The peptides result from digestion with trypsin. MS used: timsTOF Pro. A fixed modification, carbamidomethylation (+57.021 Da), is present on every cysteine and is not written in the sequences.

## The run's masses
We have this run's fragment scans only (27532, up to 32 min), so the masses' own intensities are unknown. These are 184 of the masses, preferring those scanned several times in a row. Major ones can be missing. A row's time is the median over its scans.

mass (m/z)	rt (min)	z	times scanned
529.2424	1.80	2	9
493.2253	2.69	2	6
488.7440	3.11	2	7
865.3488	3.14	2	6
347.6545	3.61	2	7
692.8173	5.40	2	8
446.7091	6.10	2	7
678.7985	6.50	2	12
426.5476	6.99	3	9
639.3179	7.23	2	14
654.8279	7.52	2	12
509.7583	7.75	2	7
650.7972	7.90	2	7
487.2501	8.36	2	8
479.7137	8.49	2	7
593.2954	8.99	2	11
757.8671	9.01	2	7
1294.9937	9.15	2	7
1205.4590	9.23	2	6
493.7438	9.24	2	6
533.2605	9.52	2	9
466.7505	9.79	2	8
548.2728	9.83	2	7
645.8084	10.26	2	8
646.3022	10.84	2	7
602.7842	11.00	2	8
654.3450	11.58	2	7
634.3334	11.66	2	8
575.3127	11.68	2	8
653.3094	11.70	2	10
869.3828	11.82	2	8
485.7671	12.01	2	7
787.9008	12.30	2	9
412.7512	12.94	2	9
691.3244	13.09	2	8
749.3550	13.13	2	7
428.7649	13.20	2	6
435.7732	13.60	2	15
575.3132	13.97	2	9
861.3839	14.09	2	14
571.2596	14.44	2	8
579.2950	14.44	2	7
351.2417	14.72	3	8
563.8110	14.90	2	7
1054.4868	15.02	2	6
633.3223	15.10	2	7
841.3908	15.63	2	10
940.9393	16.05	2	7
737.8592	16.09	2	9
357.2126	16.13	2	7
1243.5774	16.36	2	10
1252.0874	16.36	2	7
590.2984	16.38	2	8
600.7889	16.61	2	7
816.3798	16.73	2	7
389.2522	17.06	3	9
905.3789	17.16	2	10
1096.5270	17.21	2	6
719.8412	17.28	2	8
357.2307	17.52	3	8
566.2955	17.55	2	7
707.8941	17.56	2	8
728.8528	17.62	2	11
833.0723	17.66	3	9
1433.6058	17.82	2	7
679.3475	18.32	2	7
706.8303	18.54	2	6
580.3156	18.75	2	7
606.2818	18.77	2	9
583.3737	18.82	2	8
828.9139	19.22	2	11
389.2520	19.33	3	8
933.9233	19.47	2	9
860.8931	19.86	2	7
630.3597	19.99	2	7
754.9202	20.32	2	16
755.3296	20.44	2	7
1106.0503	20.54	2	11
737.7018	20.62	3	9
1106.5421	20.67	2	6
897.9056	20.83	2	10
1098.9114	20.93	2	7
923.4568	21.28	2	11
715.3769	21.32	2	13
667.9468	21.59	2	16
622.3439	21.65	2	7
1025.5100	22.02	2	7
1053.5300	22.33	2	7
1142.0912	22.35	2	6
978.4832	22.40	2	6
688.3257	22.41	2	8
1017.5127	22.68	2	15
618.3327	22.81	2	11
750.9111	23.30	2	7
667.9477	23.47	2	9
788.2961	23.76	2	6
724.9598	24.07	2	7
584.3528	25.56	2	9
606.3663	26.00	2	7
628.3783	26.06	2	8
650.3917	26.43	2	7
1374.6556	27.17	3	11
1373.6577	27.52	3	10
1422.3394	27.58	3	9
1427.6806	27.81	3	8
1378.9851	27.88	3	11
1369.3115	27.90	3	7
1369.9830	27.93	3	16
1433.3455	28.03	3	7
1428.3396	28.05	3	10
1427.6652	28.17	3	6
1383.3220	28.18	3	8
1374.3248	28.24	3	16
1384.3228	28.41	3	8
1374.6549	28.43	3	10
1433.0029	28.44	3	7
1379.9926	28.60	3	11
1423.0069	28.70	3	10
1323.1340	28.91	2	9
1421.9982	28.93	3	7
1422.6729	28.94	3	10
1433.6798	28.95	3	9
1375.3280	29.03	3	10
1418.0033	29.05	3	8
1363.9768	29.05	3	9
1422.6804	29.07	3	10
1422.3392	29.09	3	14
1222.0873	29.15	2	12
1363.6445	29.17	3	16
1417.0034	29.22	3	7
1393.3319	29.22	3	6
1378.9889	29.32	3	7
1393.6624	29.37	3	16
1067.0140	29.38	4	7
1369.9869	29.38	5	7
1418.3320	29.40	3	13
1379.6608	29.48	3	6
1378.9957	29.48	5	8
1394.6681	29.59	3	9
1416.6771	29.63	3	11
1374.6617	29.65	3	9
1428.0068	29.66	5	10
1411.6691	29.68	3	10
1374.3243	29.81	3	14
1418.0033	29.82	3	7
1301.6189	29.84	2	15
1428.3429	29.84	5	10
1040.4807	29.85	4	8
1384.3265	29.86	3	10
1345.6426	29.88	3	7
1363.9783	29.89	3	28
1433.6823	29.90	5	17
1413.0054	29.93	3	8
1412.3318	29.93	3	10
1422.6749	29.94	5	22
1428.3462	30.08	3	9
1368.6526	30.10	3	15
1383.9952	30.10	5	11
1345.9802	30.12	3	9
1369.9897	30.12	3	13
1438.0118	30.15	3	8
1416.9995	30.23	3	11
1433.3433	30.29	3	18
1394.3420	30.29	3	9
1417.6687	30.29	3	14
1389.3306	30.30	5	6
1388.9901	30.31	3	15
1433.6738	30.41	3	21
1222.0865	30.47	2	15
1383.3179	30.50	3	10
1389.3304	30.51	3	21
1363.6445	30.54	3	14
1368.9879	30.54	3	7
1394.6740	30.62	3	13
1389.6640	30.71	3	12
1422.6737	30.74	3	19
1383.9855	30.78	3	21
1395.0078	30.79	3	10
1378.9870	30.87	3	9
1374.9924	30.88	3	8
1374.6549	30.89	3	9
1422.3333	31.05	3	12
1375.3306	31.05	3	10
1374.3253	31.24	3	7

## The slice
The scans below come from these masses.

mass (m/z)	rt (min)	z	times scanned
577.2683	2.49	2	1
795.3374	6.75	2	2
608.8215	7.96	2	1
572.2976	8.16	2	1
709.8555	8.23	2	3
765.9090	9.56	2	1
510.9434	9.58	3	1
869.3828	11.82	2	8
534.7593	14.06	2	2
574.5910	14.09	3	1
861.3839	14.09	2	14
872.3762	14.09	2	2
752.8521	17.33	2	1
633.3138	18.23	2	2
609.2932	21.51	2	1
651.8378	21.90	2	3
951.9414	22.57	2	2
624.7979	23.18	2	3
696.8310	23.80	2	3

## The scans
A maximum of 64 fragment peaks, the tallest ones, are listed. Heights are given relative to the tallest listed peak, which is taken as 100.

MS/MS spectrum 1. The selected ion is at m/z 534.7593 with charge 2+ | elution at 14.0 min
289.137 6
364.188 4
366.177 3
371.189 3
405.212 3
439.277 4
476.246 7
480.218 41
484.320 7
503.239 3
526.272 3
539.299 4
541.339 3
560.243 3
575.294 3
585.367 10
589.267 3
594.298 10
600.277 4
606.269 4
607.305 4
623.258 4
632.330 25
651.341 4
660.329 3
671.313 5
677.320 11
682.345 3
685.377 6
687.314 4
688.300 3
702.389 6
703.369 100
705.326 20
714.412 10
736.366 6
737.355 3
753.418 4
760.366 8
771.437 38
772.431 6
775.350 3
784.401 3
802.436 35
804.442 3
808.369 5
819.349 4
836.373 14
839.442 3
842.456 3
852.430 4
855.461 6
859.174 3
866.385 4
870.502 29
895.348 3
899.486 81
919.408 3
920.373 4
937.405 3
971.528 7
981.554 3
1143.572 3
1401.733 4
Best hit: HEVNPQMTL
Est. probability: 99%
Matched peaks: 364.19 [y3], 366.18 [b3], 480.22 [b4], 289.14 [b5^2+], 705.33 [b6], 836.37 [b7], 937.41 [b8], 784.40 [y7-H2O], 560.24 [b5-NH3], 687.31 [b6-H2O], 688.30 [b6-NH3], 819.35 [b7-NH3], 919.41 [b8-H2O], 920.37 [b8-NH3], 808.37 [a7]

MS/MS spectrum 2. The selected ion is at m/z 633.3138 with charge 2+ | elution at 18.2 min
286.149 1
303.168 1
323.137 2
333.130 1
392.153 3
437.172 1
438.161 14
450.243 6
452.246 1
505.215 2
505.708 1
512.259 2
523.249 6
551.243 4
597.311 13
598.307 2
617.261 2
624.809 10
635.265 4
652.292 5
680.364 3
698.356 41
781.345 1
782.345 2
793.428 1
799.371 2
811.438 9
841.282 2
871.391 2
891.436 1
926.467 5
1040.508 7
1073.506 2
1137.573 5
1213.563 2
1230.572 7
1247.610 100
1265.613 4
Best hit: QPNDITFFQR
Est. probability: 99%
Matched peaks: 450.24 [y3], 597.31 [y4], 698.36 [y5], 811.44 [y6], 926.47 [y7], 1040.51 [y8], 286.15 [y2-NH3], 793.43 [y6-H2O], 437.17 [b4-H2O], 438.16 [b4-NH3], 551.24 [b5-NH3], 652.29 [b6-NH3], 1073.51 [b9-H2O], 1265.61 [parent]

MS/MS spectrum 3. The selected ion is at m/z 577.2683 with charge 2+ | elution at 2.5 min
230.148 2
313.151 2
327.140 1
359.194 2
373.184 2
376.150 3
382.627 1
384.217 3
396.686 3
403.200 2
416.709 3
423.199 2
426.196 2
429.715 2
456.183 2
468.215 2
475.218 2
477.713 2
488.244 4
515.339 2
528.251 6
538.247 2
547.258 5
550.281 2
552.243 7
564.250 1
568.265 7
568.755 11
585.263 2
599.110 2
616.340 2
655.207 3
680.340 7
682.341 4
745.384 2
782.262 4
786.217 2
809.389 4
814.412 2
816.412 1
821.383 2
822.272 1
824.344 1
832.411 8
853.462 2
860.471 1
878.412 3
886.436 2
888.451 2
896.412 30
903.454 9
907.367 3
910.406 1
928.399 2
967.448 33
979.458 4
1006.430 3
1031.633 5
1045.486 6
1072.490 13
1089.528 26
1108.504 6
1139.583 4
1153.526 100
Best hit: WASEKEM(ox)TR
Est. probability: 99%
Matched peaks: 423.20 [y3], 552.24 [y4], 680.34 [y5], 809.39 [y6], 896.41 [y7], 967.45 [y8], 488.24 [y4-CH4SO], 616.34 [y5-CH4SO], 745.38 [y6-CH4SO], 396.69 [y6-NH3^2+], 832.41 [y7-CH4SO], 878.41 [y7-H2O], 903.45 [y8-CH4SO], 475.22 [y8-H2O^2+], 327.14 [b3-H2O], 456.18 [b4-H2O], 585.26 [b5-NH3], 568.27 [parent-H2O^2+], 568.76 [parent-NH3^2+], 1153.53 [parent]

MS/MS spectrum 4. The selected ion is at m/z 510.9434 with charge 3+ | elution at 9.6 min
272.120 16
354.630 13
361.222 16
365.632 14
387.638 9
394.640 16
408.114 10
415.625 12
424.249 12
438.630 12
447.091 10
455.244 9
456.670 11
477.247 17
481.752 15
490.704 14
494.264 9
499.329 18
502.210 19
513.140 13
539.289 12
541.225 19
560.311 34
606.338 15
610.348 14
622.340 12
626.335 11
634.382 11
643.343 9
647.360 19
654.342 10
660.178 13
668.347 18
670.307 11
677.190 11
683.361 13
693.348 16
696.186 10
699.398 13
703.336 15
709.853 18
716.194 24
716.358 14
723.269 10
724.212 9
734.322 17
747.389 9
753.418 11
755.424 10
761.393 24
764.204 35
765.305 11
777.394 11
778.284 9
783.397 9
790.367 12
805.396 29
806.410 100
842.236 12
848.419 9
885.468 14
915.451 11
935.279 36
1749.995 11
Best hit: EIKGVTAANSAQVSR
Est. probability: 90%
Matched peaks: 361.22 [y3], 560.31 [y5], 647.36 [y6], 761.39 [y7], 699.40 [b7], 885.47 [y9-H2O], 610.35 [b6-H2O], 753.42 [b8-NH3], 477.25 [b10-H2O^2+], 626.34 [b13-H2O^2+]

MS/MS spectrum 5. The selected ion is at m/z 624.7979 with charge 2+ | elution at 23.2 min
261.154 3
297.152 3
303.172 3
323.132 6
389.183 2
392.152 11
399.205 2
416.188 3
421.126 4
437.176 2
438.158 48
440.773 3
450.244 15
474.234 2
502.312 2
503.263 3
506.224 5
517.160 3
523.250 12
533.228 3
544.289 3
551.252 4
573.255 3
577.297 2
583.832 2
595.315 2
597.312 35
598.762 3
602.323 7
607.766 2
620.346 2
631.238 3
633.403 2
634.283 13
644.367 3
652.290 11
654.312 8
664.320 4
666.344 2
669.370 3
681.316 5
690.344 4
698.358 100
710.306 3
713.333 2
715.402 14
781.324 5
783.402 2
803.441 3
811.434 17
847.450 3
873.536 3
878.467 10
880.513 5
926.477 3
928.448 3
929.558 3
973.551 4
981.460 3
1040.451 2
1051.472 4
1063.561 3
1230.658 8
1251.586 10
Relative to scan 2, this peptide measures about 17.03 Da lighter. The peaks in common include that scan's y3, y4, y5, y6 and y7.
Best hit: (pyro)-QPNDITFFQR
Est. probability: 99%
Matched peaks: 303.17 [y2], 450.24 [y3], 597.31 [y4], 698.36 [y5], 811.43 [y6], 926.48 [y7], 323.13 [b3], 438.16 [b4], 551.25 [b5], 652.29 [b6], 421.13 [b4-NH3], 533.23 [b5-H2O], 634.28 [b6-H2O], 523.25 [a5]

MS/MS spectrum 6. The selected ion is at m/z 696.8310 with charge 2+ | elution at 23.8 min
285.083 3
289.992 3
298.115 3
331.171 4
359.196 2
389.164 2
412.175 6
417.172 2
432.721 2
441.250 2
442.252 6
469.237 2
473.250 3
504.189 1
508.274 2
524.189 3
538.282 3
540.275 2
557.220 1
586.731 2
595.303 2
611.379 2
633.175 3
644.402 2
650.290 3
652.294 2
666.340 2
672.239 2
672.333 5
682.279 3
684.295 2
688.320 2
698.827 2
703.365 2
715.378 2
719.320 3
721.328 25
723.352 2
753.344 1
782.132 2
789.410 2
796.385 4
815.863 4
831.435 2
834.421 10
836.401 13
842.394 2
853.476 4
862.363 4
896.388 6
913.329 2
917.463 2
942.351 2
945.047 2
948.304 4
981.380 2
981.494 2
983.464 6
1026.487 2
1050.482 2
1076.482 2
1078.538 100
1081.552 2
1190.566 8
Best hit: DAQPFIADWMAK
Est. probability: 90%
Matched peaks: 650.29 [y5], 721.33 [y6], 834.42 [y7], 981.49 [y8], 1078.54 [y9], 412.18 [b4], 672.33 [b6], 1026.49 [b9-H2O], 688.32 [parent-NH3^2+], 389.16 [internal-WMA], 504.19 [internal-ADWM]

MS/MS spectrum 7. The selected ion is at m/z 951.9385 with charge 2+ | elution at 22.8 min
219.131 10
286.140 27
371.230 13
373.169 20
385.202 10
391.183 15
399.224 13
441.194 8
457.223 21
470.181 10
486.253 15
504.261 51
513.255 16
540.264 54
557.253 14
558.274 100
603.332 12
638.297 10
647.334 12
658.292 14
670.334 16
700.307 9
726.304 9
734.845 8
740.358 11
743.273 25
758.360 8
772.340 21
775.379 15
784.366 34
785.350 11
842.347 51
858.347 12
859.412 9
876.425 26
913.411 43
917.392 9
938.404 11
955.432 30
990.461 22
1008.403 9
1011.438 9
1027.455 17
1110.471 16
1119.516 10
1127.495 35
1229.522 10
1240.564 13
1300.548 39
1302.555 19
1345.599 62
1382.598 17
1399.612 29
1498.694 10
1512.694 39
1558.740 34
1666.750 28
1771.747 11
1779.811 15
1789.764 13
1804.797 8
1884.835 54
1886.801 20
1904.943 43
Best hit: VEVETPEENTGDVIGDLS
Est. probability: 99%
Matched peaks: 219.13 [y2], 391.18 [y4], 504.26 [y5], 603.33 [y6], 775.38 [y8], 876.43 [y9], 990.46 [y10], 1119.52 [y11], 1345.60 [y13], 457.22 [b4], 558.27 [b5], 784.37 [b7], 913.41 [b8], 1027.46 [b9], 1300.55 [b12], 1399.61 [b13], 1512.69 [b14], 373.17 [y4-H2O], 486.25 [y5-H2O], 540.26 [b5-H2O], 1110.47 [b10-H2O], 1382.60 [b13-NH3], 1666.75 [b16-H2O], 1779.81 [b17-H2O], 286.14 [internal-IGD], 399.22 [internal-IGDL]

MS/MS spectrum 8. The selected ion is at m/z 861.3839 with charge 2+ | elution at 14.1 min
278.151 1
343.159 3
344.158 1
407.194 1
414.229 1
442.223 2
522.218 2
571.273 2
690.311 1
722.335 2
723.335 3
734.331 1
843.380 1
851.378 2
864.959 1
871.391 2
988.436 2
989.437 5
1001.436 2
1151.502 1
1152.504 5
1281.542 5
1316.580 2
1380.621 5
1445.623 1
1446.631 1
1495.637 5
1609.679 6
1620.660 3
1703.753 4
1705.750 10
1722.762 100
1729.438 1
Best hit: LNDVEYHESIDEMK
Est. probability: 90%
Matched peaks: 278.15 [y2], 407.19 [y3], 522.22 [y4], 722.34 [y6], 851.38 [y7], 988.44 [y8], 1151.50 [y9], 690.31 [y11^2+], 343.16 [b3], 442.22 [b4], 571.27 [b5], 734.33 [b6], 871.39 [b7]

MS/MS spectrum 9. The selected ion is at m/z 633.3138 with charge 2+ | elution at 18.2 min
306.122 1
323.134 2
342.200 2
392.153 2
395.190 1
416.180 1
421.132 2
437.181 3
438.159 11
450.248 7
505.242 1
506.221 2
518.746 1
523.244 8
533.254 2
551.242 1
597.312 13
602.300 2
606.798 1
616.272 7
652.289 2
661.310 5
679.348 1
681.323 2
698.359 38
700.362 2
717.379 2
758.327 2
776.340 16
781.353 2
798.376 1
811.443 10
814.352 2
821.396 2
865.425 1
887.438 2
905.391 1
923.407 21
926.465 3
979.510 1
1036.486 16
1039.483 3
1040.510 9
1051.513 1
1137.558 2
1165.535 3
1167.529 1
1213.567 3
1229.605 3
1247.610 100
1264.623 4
The same precursor as scan 2 and at about the same time. Recurring here: that scan's y3, y4, y5, y6, y7 and y8.
Best hit: QPNDITFFQR
Est. probability: 99%
Matched peaks: 450.25 [y3], 597.31 [y4], 698.36 [y5], 811.44 [y6], 926.47 [y7], 1040.51 [y8], 1137.56 [y9], 323.13 [b3-NH3], 437.18 [b4-H2O], 438.16 [b4-NH3], 551.24 [b5-NH3], 652.29 [b6-NH3], 798.38 [b7-H2O]
Probable co-eluting peptide: VELFDEEVER (2+), giving 342.20 [b3], 661.31 [y5], 776.34 [y6], 923.41 [y7], 1036.49 [y8], 1165.54 [y9]

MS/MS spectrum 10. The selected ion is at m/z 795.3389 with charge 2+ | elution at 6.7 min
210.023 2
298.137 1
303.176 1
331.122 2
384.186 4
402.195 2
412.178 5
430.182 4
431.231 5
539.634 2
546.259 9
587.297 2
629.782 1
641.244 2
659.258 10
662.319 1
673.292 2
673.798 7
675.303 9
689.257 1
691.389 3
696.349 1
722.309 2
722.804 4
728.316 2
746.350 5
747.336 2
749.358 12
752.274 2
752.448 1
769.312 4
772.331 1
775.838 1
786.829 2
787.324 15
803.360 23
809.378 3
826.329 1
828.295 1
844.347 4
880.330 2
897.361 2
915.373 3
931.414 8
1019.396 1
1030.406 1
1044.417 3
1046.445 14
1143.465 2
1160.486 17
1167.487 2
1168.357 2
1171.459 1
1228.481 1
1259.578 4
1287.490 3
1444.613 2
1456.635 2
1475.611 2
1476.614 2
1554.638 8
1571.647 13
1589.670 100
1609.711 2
Best hit: GGESVNDQGAEDQRQ
Est. probability: 99%
Matched peaks: 303.18 [y2], 431.23 [y3], 546.26 [y4], 675.30 [y5], 746.35 [y6], 803.36 [y7], 931.41 [y8], 1046.45 [y9], 1160.49 [y10], 673.80 [y12^2+], 1475.61 [y13], 331.12 [b4], 659.26 [b7], 787.32 [b8], 844.35 [b9], 915.37 [b10], 1044.42 [b11], 1287.49 [b13], 722.31 [b14^2+], 728.32 [y6-H2O], 1143.47 [y10-NH3], 412.18 [b5-H2O], 641.24 [b7-H2O], 769.31 [b8-H2O], 826.33 [b9-H2O], 897.36 [b10-H2O], 786.83 [parent-NH3^2+], 1589.67 [parent], 722.80 [b14^2+ iso1], 1476.61 [y13 iso1]

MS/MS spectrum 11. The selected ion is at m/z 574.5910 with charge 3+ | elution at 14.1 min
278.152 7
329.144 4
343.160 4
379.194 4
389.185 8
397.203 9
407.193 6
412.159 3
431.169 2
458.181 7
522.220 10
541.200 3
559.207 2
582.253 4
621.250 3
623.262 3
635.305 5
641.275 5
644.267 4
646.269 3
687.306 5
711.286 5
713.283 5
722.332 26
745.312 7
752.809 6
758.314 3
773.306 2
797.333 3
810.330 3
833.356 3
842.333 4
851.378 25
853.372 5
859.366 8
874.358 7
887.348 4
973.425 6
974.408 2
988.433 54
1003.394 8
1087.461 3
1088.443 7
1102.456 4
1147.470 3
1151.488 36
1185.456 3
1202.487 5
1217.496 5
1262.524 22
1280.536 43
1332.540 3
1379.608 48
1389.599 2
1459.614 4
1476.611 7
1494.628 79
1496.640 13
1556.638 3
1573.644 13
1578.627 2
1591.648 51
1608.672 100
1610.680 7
Same neutral mass as scan 8, at another charge and at about the same time. The peaks in common include that scan's b3, y2, y3, y4, y6, y7, y8 and y9.
Best hit: LNDVEYHESIDEMK
Est. probability: 99%
Matched peaks: 278.15 [y2], 407.19 [y3], 522.22 [y4], 635.31 [y5], 722.33 [y6], 851.38 [y7], 988.43 [y8], 1151.49 [y9], 1280.54 [y10], 1379.61 [y11], 1494.63 [y12], 1608.67 [y13], 343.16 [b3], 1087.46 [b9], 389.19 [y3-H2O], 833.36 [y7-H2O], 1262.52 [y10-H2O], 1476.61 [y12-H2O], 1591.65 [y13-NH3], 853.37 [b7-H2O], 329.14 [internal-NDV], 559.21 [internal-EYHE]

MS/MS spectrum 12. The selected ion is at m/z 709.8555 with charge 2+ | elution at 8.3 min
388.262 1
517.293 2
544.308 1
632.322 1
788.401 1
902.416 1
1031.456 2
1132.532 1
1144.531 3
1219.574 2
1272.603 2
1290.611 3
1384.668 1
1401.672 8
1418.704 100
Best hit: KASSGLNEDEIQK
Est. probability: 99%
Matched peaks: 517.29 [y4], 632.32 [y5], 1132.53 [y10], 1219.57 [y11], 1290.61 [y12], 544.31 [b6], 902.42 [b9], 1031.46 [b10], 1144.53 [b11], 1272.60 [b12], 1418.70 [parent]

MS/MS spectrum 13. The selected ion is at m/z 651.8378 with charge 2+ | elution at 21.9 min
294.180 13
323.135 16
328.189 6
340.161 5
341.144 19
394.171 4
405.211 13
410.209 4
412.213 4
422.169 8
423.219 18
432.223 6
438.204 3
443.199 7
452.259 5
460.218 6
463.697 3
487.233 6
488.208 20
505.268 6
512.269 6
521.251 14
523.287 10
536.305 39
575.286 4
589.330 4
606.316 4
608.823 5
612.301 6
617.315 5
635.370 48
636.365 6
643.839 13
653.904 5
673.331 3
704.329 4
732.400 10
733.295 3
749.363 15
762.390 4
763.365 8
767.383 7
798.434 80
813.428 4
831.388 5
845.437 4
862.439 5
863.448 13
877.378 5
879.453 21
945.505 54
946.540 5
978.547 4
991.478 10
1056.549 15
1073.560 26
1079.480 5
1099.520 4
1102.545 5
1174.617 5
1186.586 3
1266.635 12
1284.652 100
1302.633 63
Best hit: QTQFYVIEFK
Est. probability: 99%
Matched peaks: 294.18 [y2], 423.22 [y3], 536.31 [y4], 635.37 [y5], 798.43 [y6], 945.51 [y7], 1073.56 [y8], 1174.62 [y9], 405.21 [y3-H2O], 1056.55 [y8-NH3], 340.16 [b3-H2O], 341.14 [b3-NH3], 487.23 [b4-H2O], 488.21 [b4-NH3], 749.36 [b6-H2O], 862.44 [b7-H2O], 991.48 [b8-H2O], 523.29 [internal-FYVI]

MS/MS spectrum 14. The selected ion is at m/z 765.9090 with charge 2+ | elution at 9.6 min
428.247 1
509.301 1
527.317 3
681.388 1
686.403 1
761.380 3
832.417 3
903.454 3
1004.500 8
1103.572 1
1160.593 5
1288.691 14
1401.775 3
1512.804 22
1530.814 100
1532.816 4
Best hit: EIKGVTAANSAQVSR
Est. probability: 99%
Matched peaks: 761.38 [y7], 832.42 [y8], 903.45 [y9], 1004.50 [y10], 1103.57 [y11], 1160.59 [y12], 1288.69 [y13], 1401.78 [y14], 428.25 [b4], 527.32 [b5], 509.30 [b5-H2O], 681.39 [b7-H2O], 1530.81 [parent]

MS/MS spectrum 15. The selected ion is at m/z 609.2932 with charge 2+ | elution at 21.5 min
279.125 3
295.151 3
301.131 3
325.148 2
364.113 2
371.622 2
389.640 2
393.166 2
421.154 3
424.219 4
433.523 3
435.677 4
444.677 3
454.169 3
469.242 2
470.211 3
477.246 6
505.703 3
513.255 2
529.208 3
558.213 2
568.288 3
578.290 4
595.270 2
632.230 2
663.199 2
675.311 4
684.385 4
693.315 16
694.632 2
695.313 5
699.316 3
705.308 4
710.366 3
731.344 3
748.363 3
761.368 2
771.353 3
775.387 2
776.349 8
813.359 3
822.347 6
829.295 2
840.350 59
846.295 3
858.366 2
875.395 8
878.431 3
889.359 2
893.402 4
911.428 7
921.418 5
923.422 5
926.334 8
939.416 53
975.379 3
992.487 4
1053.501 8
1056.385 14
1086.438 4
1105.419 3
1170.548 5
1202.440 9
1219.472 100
Best hit: HPELTDM(ox)VIF
Est. probability: 98%
Matched peaks: 477.25 [b4], 578.29 [b5], 693.32 [b6], 840.35 [b7], 939.42 [b8], 470.21 [b8^2+], 675.31 [b6-H2O], 776.35 [b7-CH4SO], 822.35 [b7-H2O], 911.43 [a8], 364.11 [internal-TDM(ox)]

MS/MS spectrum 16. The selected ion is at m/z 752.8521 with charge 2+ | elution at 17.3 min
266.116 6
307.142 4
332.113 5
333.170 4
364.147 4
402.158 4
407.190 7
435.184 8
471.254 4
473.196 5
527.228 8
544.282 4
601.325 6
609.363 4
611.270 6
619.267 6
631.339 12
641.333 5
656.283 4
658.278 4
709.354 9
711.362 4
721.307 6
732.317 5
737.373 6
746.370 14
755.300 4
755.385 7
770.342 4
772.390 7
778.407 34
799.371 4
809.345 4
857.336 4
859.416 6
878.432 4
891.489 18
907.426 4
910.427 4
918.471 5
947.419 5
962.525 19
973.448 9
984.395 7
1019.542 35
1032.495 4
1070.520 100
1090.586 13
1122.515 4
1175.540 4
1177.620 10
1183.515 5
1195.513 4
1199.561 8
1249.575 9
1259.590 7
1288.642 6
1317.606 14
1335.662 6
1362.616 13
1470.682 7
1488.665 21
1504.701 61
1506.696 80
Best hit: AAYEPNSIDGGWPK
Est. probability: 90%
Matched peaks: 544.28 [y5], 772.39 [y7], 859.42 [y8], 973.45 [y9], 1070.52 [y10], 1199.56 [y11], 1362.62 [y12], 435.18 [b4], 407.19 [a4], 364.15 [internal-AYE]

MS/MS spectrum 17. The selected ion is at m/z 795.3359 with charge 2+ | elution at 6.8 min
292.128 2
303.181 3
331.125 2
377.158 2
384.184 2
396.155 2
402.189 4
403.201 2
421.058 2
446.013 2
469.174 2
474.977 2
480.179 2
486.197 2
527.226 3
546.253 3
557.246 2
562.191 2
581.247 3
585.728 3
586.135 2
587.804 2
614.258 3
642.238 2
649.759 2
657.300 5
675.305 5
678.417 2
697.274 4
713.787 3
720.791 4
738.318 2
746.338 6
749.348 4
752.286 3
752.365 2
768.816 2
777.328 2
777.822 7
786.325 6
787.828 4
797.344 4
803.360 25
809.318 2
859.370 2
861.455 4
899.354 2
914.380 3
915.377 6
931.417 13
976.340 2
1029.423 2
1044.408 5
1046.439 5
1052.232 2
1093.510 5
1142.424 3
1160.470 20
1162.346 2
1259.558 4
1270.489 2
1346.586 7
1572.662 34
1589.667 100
Same precursor as scan 10 and at about the same time. The peaks in common include scan 10's y2, y4, y5, y6, y7, y8, y9 and y10.
Best hit: GGESVNDQGAEDQRQ
Est. probability: 99%
Matched peaks: 303.18 [y2], 546.25 [y4], 675.31 [y5], 746.34 [y6], 803.36 [y7], 402.19 [y7^2+], 931.42 [y8], 1046.44 [y9], 1160.47 [y10], 1259.56 [y11], 1346.59 [y12], 738.32 [y13^2+], 331.13 [b4], 915.38 [b10], 1044.41 [b11], 657.30 [y5-H2O], 914.38 [y8-NH3], 1029.42 [y9-NH3], 642.24 [b7-NH3], 1142.42 [b12-NH3], 1270.49 [b13-NH3], 713.79 [b14-NH3^2+], 786.33 [parent-H2O^2+], 1589.67 [parent]

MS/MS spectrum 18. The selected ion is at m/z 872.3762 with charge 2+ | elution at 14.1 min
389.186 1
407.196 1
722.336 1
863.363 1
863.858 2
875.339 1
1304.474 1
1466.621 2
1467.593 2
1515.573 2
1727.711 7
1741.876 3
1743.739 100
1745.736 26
Best hit: LNDVEYHESIDEMK with a sodium ion in place of a proton (+21.982 Da) (unlocalised)
Est. probability: 40%
Matched peaks: 407.20 [y3], 722.34 [y6], 1466.62 [b12], 389.19 [y3-H2O], 863.36 [parent-H2O^2+], 863.86 [parent-NH3^2+]

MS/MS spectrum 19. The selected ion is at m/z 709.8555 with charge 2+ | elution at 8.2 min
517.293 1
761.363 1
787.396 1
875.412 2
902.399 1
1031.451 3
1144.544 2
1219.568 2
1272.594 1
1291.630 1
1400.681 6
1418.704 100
The same precursor as scan 12 and at about the same time. The peaks in common include that scan's b9, b10, b11, b12, y4 and y11.
Best hit: KASSGLNEDEIQK
Est. probability: 90%
Matched peaks: 517.29 [y4], 761.36 [y6], 875.41 [y7], 1219.57 [y11], 787.40 [b8], 902.40 [b9], 1031.45 [b10], 1144.54 [b11], 1272.59 [b12], 1418.70 [parent]

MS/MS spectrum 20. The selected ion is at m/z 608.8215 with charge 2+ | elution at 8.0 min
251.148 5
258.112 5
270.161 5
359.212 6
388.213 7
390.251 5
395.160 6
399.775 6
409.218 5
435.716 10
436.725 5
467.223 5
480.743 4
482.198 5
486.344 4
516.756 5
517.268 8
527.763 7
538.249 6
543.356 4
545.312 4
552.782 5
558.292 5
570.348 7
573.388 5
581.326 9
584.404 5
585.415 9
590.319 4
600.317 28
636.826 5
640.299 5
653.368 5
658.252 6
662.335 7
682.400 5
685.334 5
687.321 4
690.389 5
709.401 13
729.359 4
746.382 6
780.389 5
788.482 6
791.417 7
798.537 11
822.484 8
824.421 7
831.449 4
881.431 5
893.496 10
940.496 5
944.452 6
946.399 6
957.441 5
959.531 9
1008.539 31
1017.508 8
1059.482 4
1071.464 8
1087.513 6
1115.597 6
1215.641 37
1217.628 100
Best hit: AHDALQPHISK
Est. probability: 55%
Matched peaks: 709.40 [y6], 822.48 [y7], 1008.54 [y9], 435.72 [b8^2+], 600.32 [parent-NH3^2+]

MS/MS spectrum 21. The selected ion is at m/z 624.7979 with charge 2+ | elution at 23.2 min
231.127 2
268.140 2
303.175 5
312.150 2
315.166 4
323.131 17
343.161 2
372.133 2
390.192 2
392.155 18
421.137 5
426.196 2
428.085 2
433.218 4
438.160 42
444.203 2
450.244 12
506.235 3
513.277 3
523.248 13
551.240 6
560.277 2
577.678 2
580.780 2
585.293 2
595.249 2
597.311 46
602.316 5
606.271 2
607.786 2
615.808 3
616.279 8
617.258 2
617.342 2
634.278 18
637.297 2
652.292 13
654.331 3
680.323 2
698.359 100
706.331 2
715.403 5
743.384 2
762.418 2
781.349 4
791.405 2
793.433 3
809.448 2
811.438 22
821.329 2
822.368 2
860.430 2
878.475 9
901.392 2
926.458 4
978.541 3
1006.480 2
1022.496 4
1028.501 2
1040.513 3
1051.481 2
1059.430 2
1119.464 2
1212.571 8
Same precursor as scan 5 and at about the same time. Shared peaks include that scan's b5, b6, y2, y3, y4, y5, y6 and y7.
Best hit: (pyro)-QPNDITFFQR
Est. probability: 99%
Matched peaks: 303.18 [y2], 450.24 [y3], 597.31 [y4], 698.36 [y5], 811.44 [y6], 926.46 [y7], 1040.51 [y8], 323.13 [b3], 438.16 [b4], 551.24 [b5], 652.29 [b6], 433.22 [y3-NH3], 793.43 [y6-H2O], 1022.50 [y8-H2O], 560.28 [y9-H2O^2+], 421.14 [b4-NH3], 634.28 [b6-H2O], 781.35 [b7-H2O], 523.25 [a5], 616.28 [parent-NH3^2+], 343.16 [internal-NDI], 444.20 [internal-NDIT]

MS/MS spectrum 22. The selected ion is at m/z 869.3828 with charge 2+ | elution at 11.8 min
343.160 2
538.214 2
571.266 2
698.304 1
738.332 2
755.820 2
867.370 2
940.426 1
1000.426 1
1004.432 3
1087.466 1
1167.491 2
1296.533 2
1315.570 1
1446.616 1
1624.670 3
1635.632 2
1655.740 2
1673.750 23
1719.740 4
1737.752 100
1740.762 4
Compared with scan 8, the neutral mass is about 16.00 Da heavier. Shared peaks include scan 8's b3 and b5. Moved by the same mass: that scan's y4 to 538.21, y6 to 738.33, y7 to 867.37, y8 to 1004.43, y9 to 1167.49.
Best hit: LNDVEYHESIDEM(ox)K
Est. probability: 99%
Matched peaks: 538.21 [y4], 738.33 [y6], 867.37 [y7], 1004.43 [y8], 1167.49 [y9], 1296.53 [y10], 698.30 [y11^2+], 755.82 [y12^2+], 1624.67 [y13], 343.16 [b3], 571.27 [b5], 1000.43 [b8], 1087.47 [b9], 1315.57 [b11], 940.43 [y8-CH4SO], 1737.75 [parent]

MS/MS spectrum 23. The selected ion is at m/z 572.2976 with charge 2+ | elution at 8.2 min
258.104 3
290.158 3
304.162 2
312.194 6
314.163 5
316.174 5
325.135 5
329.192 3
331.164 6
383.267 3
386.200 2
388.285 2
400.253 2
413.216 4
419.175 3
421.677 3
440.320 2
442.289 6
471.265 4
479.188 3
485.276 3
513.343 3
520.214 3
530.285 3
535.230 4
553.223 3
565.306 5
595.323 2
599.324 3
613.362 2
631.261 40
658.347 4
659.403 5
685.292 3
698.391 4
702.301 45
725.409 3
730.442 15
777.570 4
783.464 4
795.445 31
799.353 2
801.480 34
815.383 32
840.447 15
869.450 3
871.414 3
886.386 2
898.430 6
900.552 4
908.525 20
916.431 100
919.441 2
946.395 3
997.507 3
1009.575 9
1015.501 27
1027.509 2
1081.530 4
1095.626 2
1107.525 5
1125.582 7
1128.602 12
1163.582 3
Best hit: KVTIAPDDER
Est. probability: 99%
Matched peaks: 304.16 [y2], 631.26 [y5], 702.30 [y6], 815.38 [y7], 916.43 [y8], 1015.50 [y9], 513.34 [b5], 725.41 [b7], 840.45 [b8], 685.29 [y6-NH3], 898.43 [y8-H2O], 997.51 [y9-H2O], 312.19 [b3-NH3]

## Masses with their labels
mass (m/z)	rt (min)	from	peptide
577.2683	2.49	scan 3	WASEKEM(ox)TR
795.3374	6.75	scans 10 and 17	GGESVNDQGAEDQRQ
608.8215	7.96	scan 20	AHDALQPHISK (uncertain)
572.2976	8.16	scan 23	KVTIAPDDER
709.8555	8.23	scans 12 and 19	KASSGLNEDEIQK
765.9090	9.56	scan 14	EIKGVTAANSAQVSR
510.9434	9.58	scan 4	EIKGVTAANSAQVSR
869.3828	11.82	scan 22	LNDVEYHESIDEM(ox)K
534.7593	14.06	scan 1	HEVNPQMTL
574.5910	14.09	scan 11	LNDVEYHESIDEMK
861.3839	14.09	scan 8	LNDVEYHESIDEMK
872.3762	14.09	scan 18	LNDVEYHESIDEMK + a sodium ion in place of a proton (+21.982 Da) (site open) (only a guess)
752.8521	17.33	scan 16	AAYEPNSIDGGWPK
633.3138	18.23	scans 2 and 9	QPNDITFFQR
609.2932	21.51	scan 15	HPELTDM(ox)VIF
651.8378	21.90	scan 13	QTQFYVIEFK
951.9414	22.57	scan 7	VEVETPEENTGDVIGDLS
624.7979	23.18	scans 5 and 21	(pyro)-QPNDITFFQR
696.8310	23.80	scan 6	DAQPFIADWMAK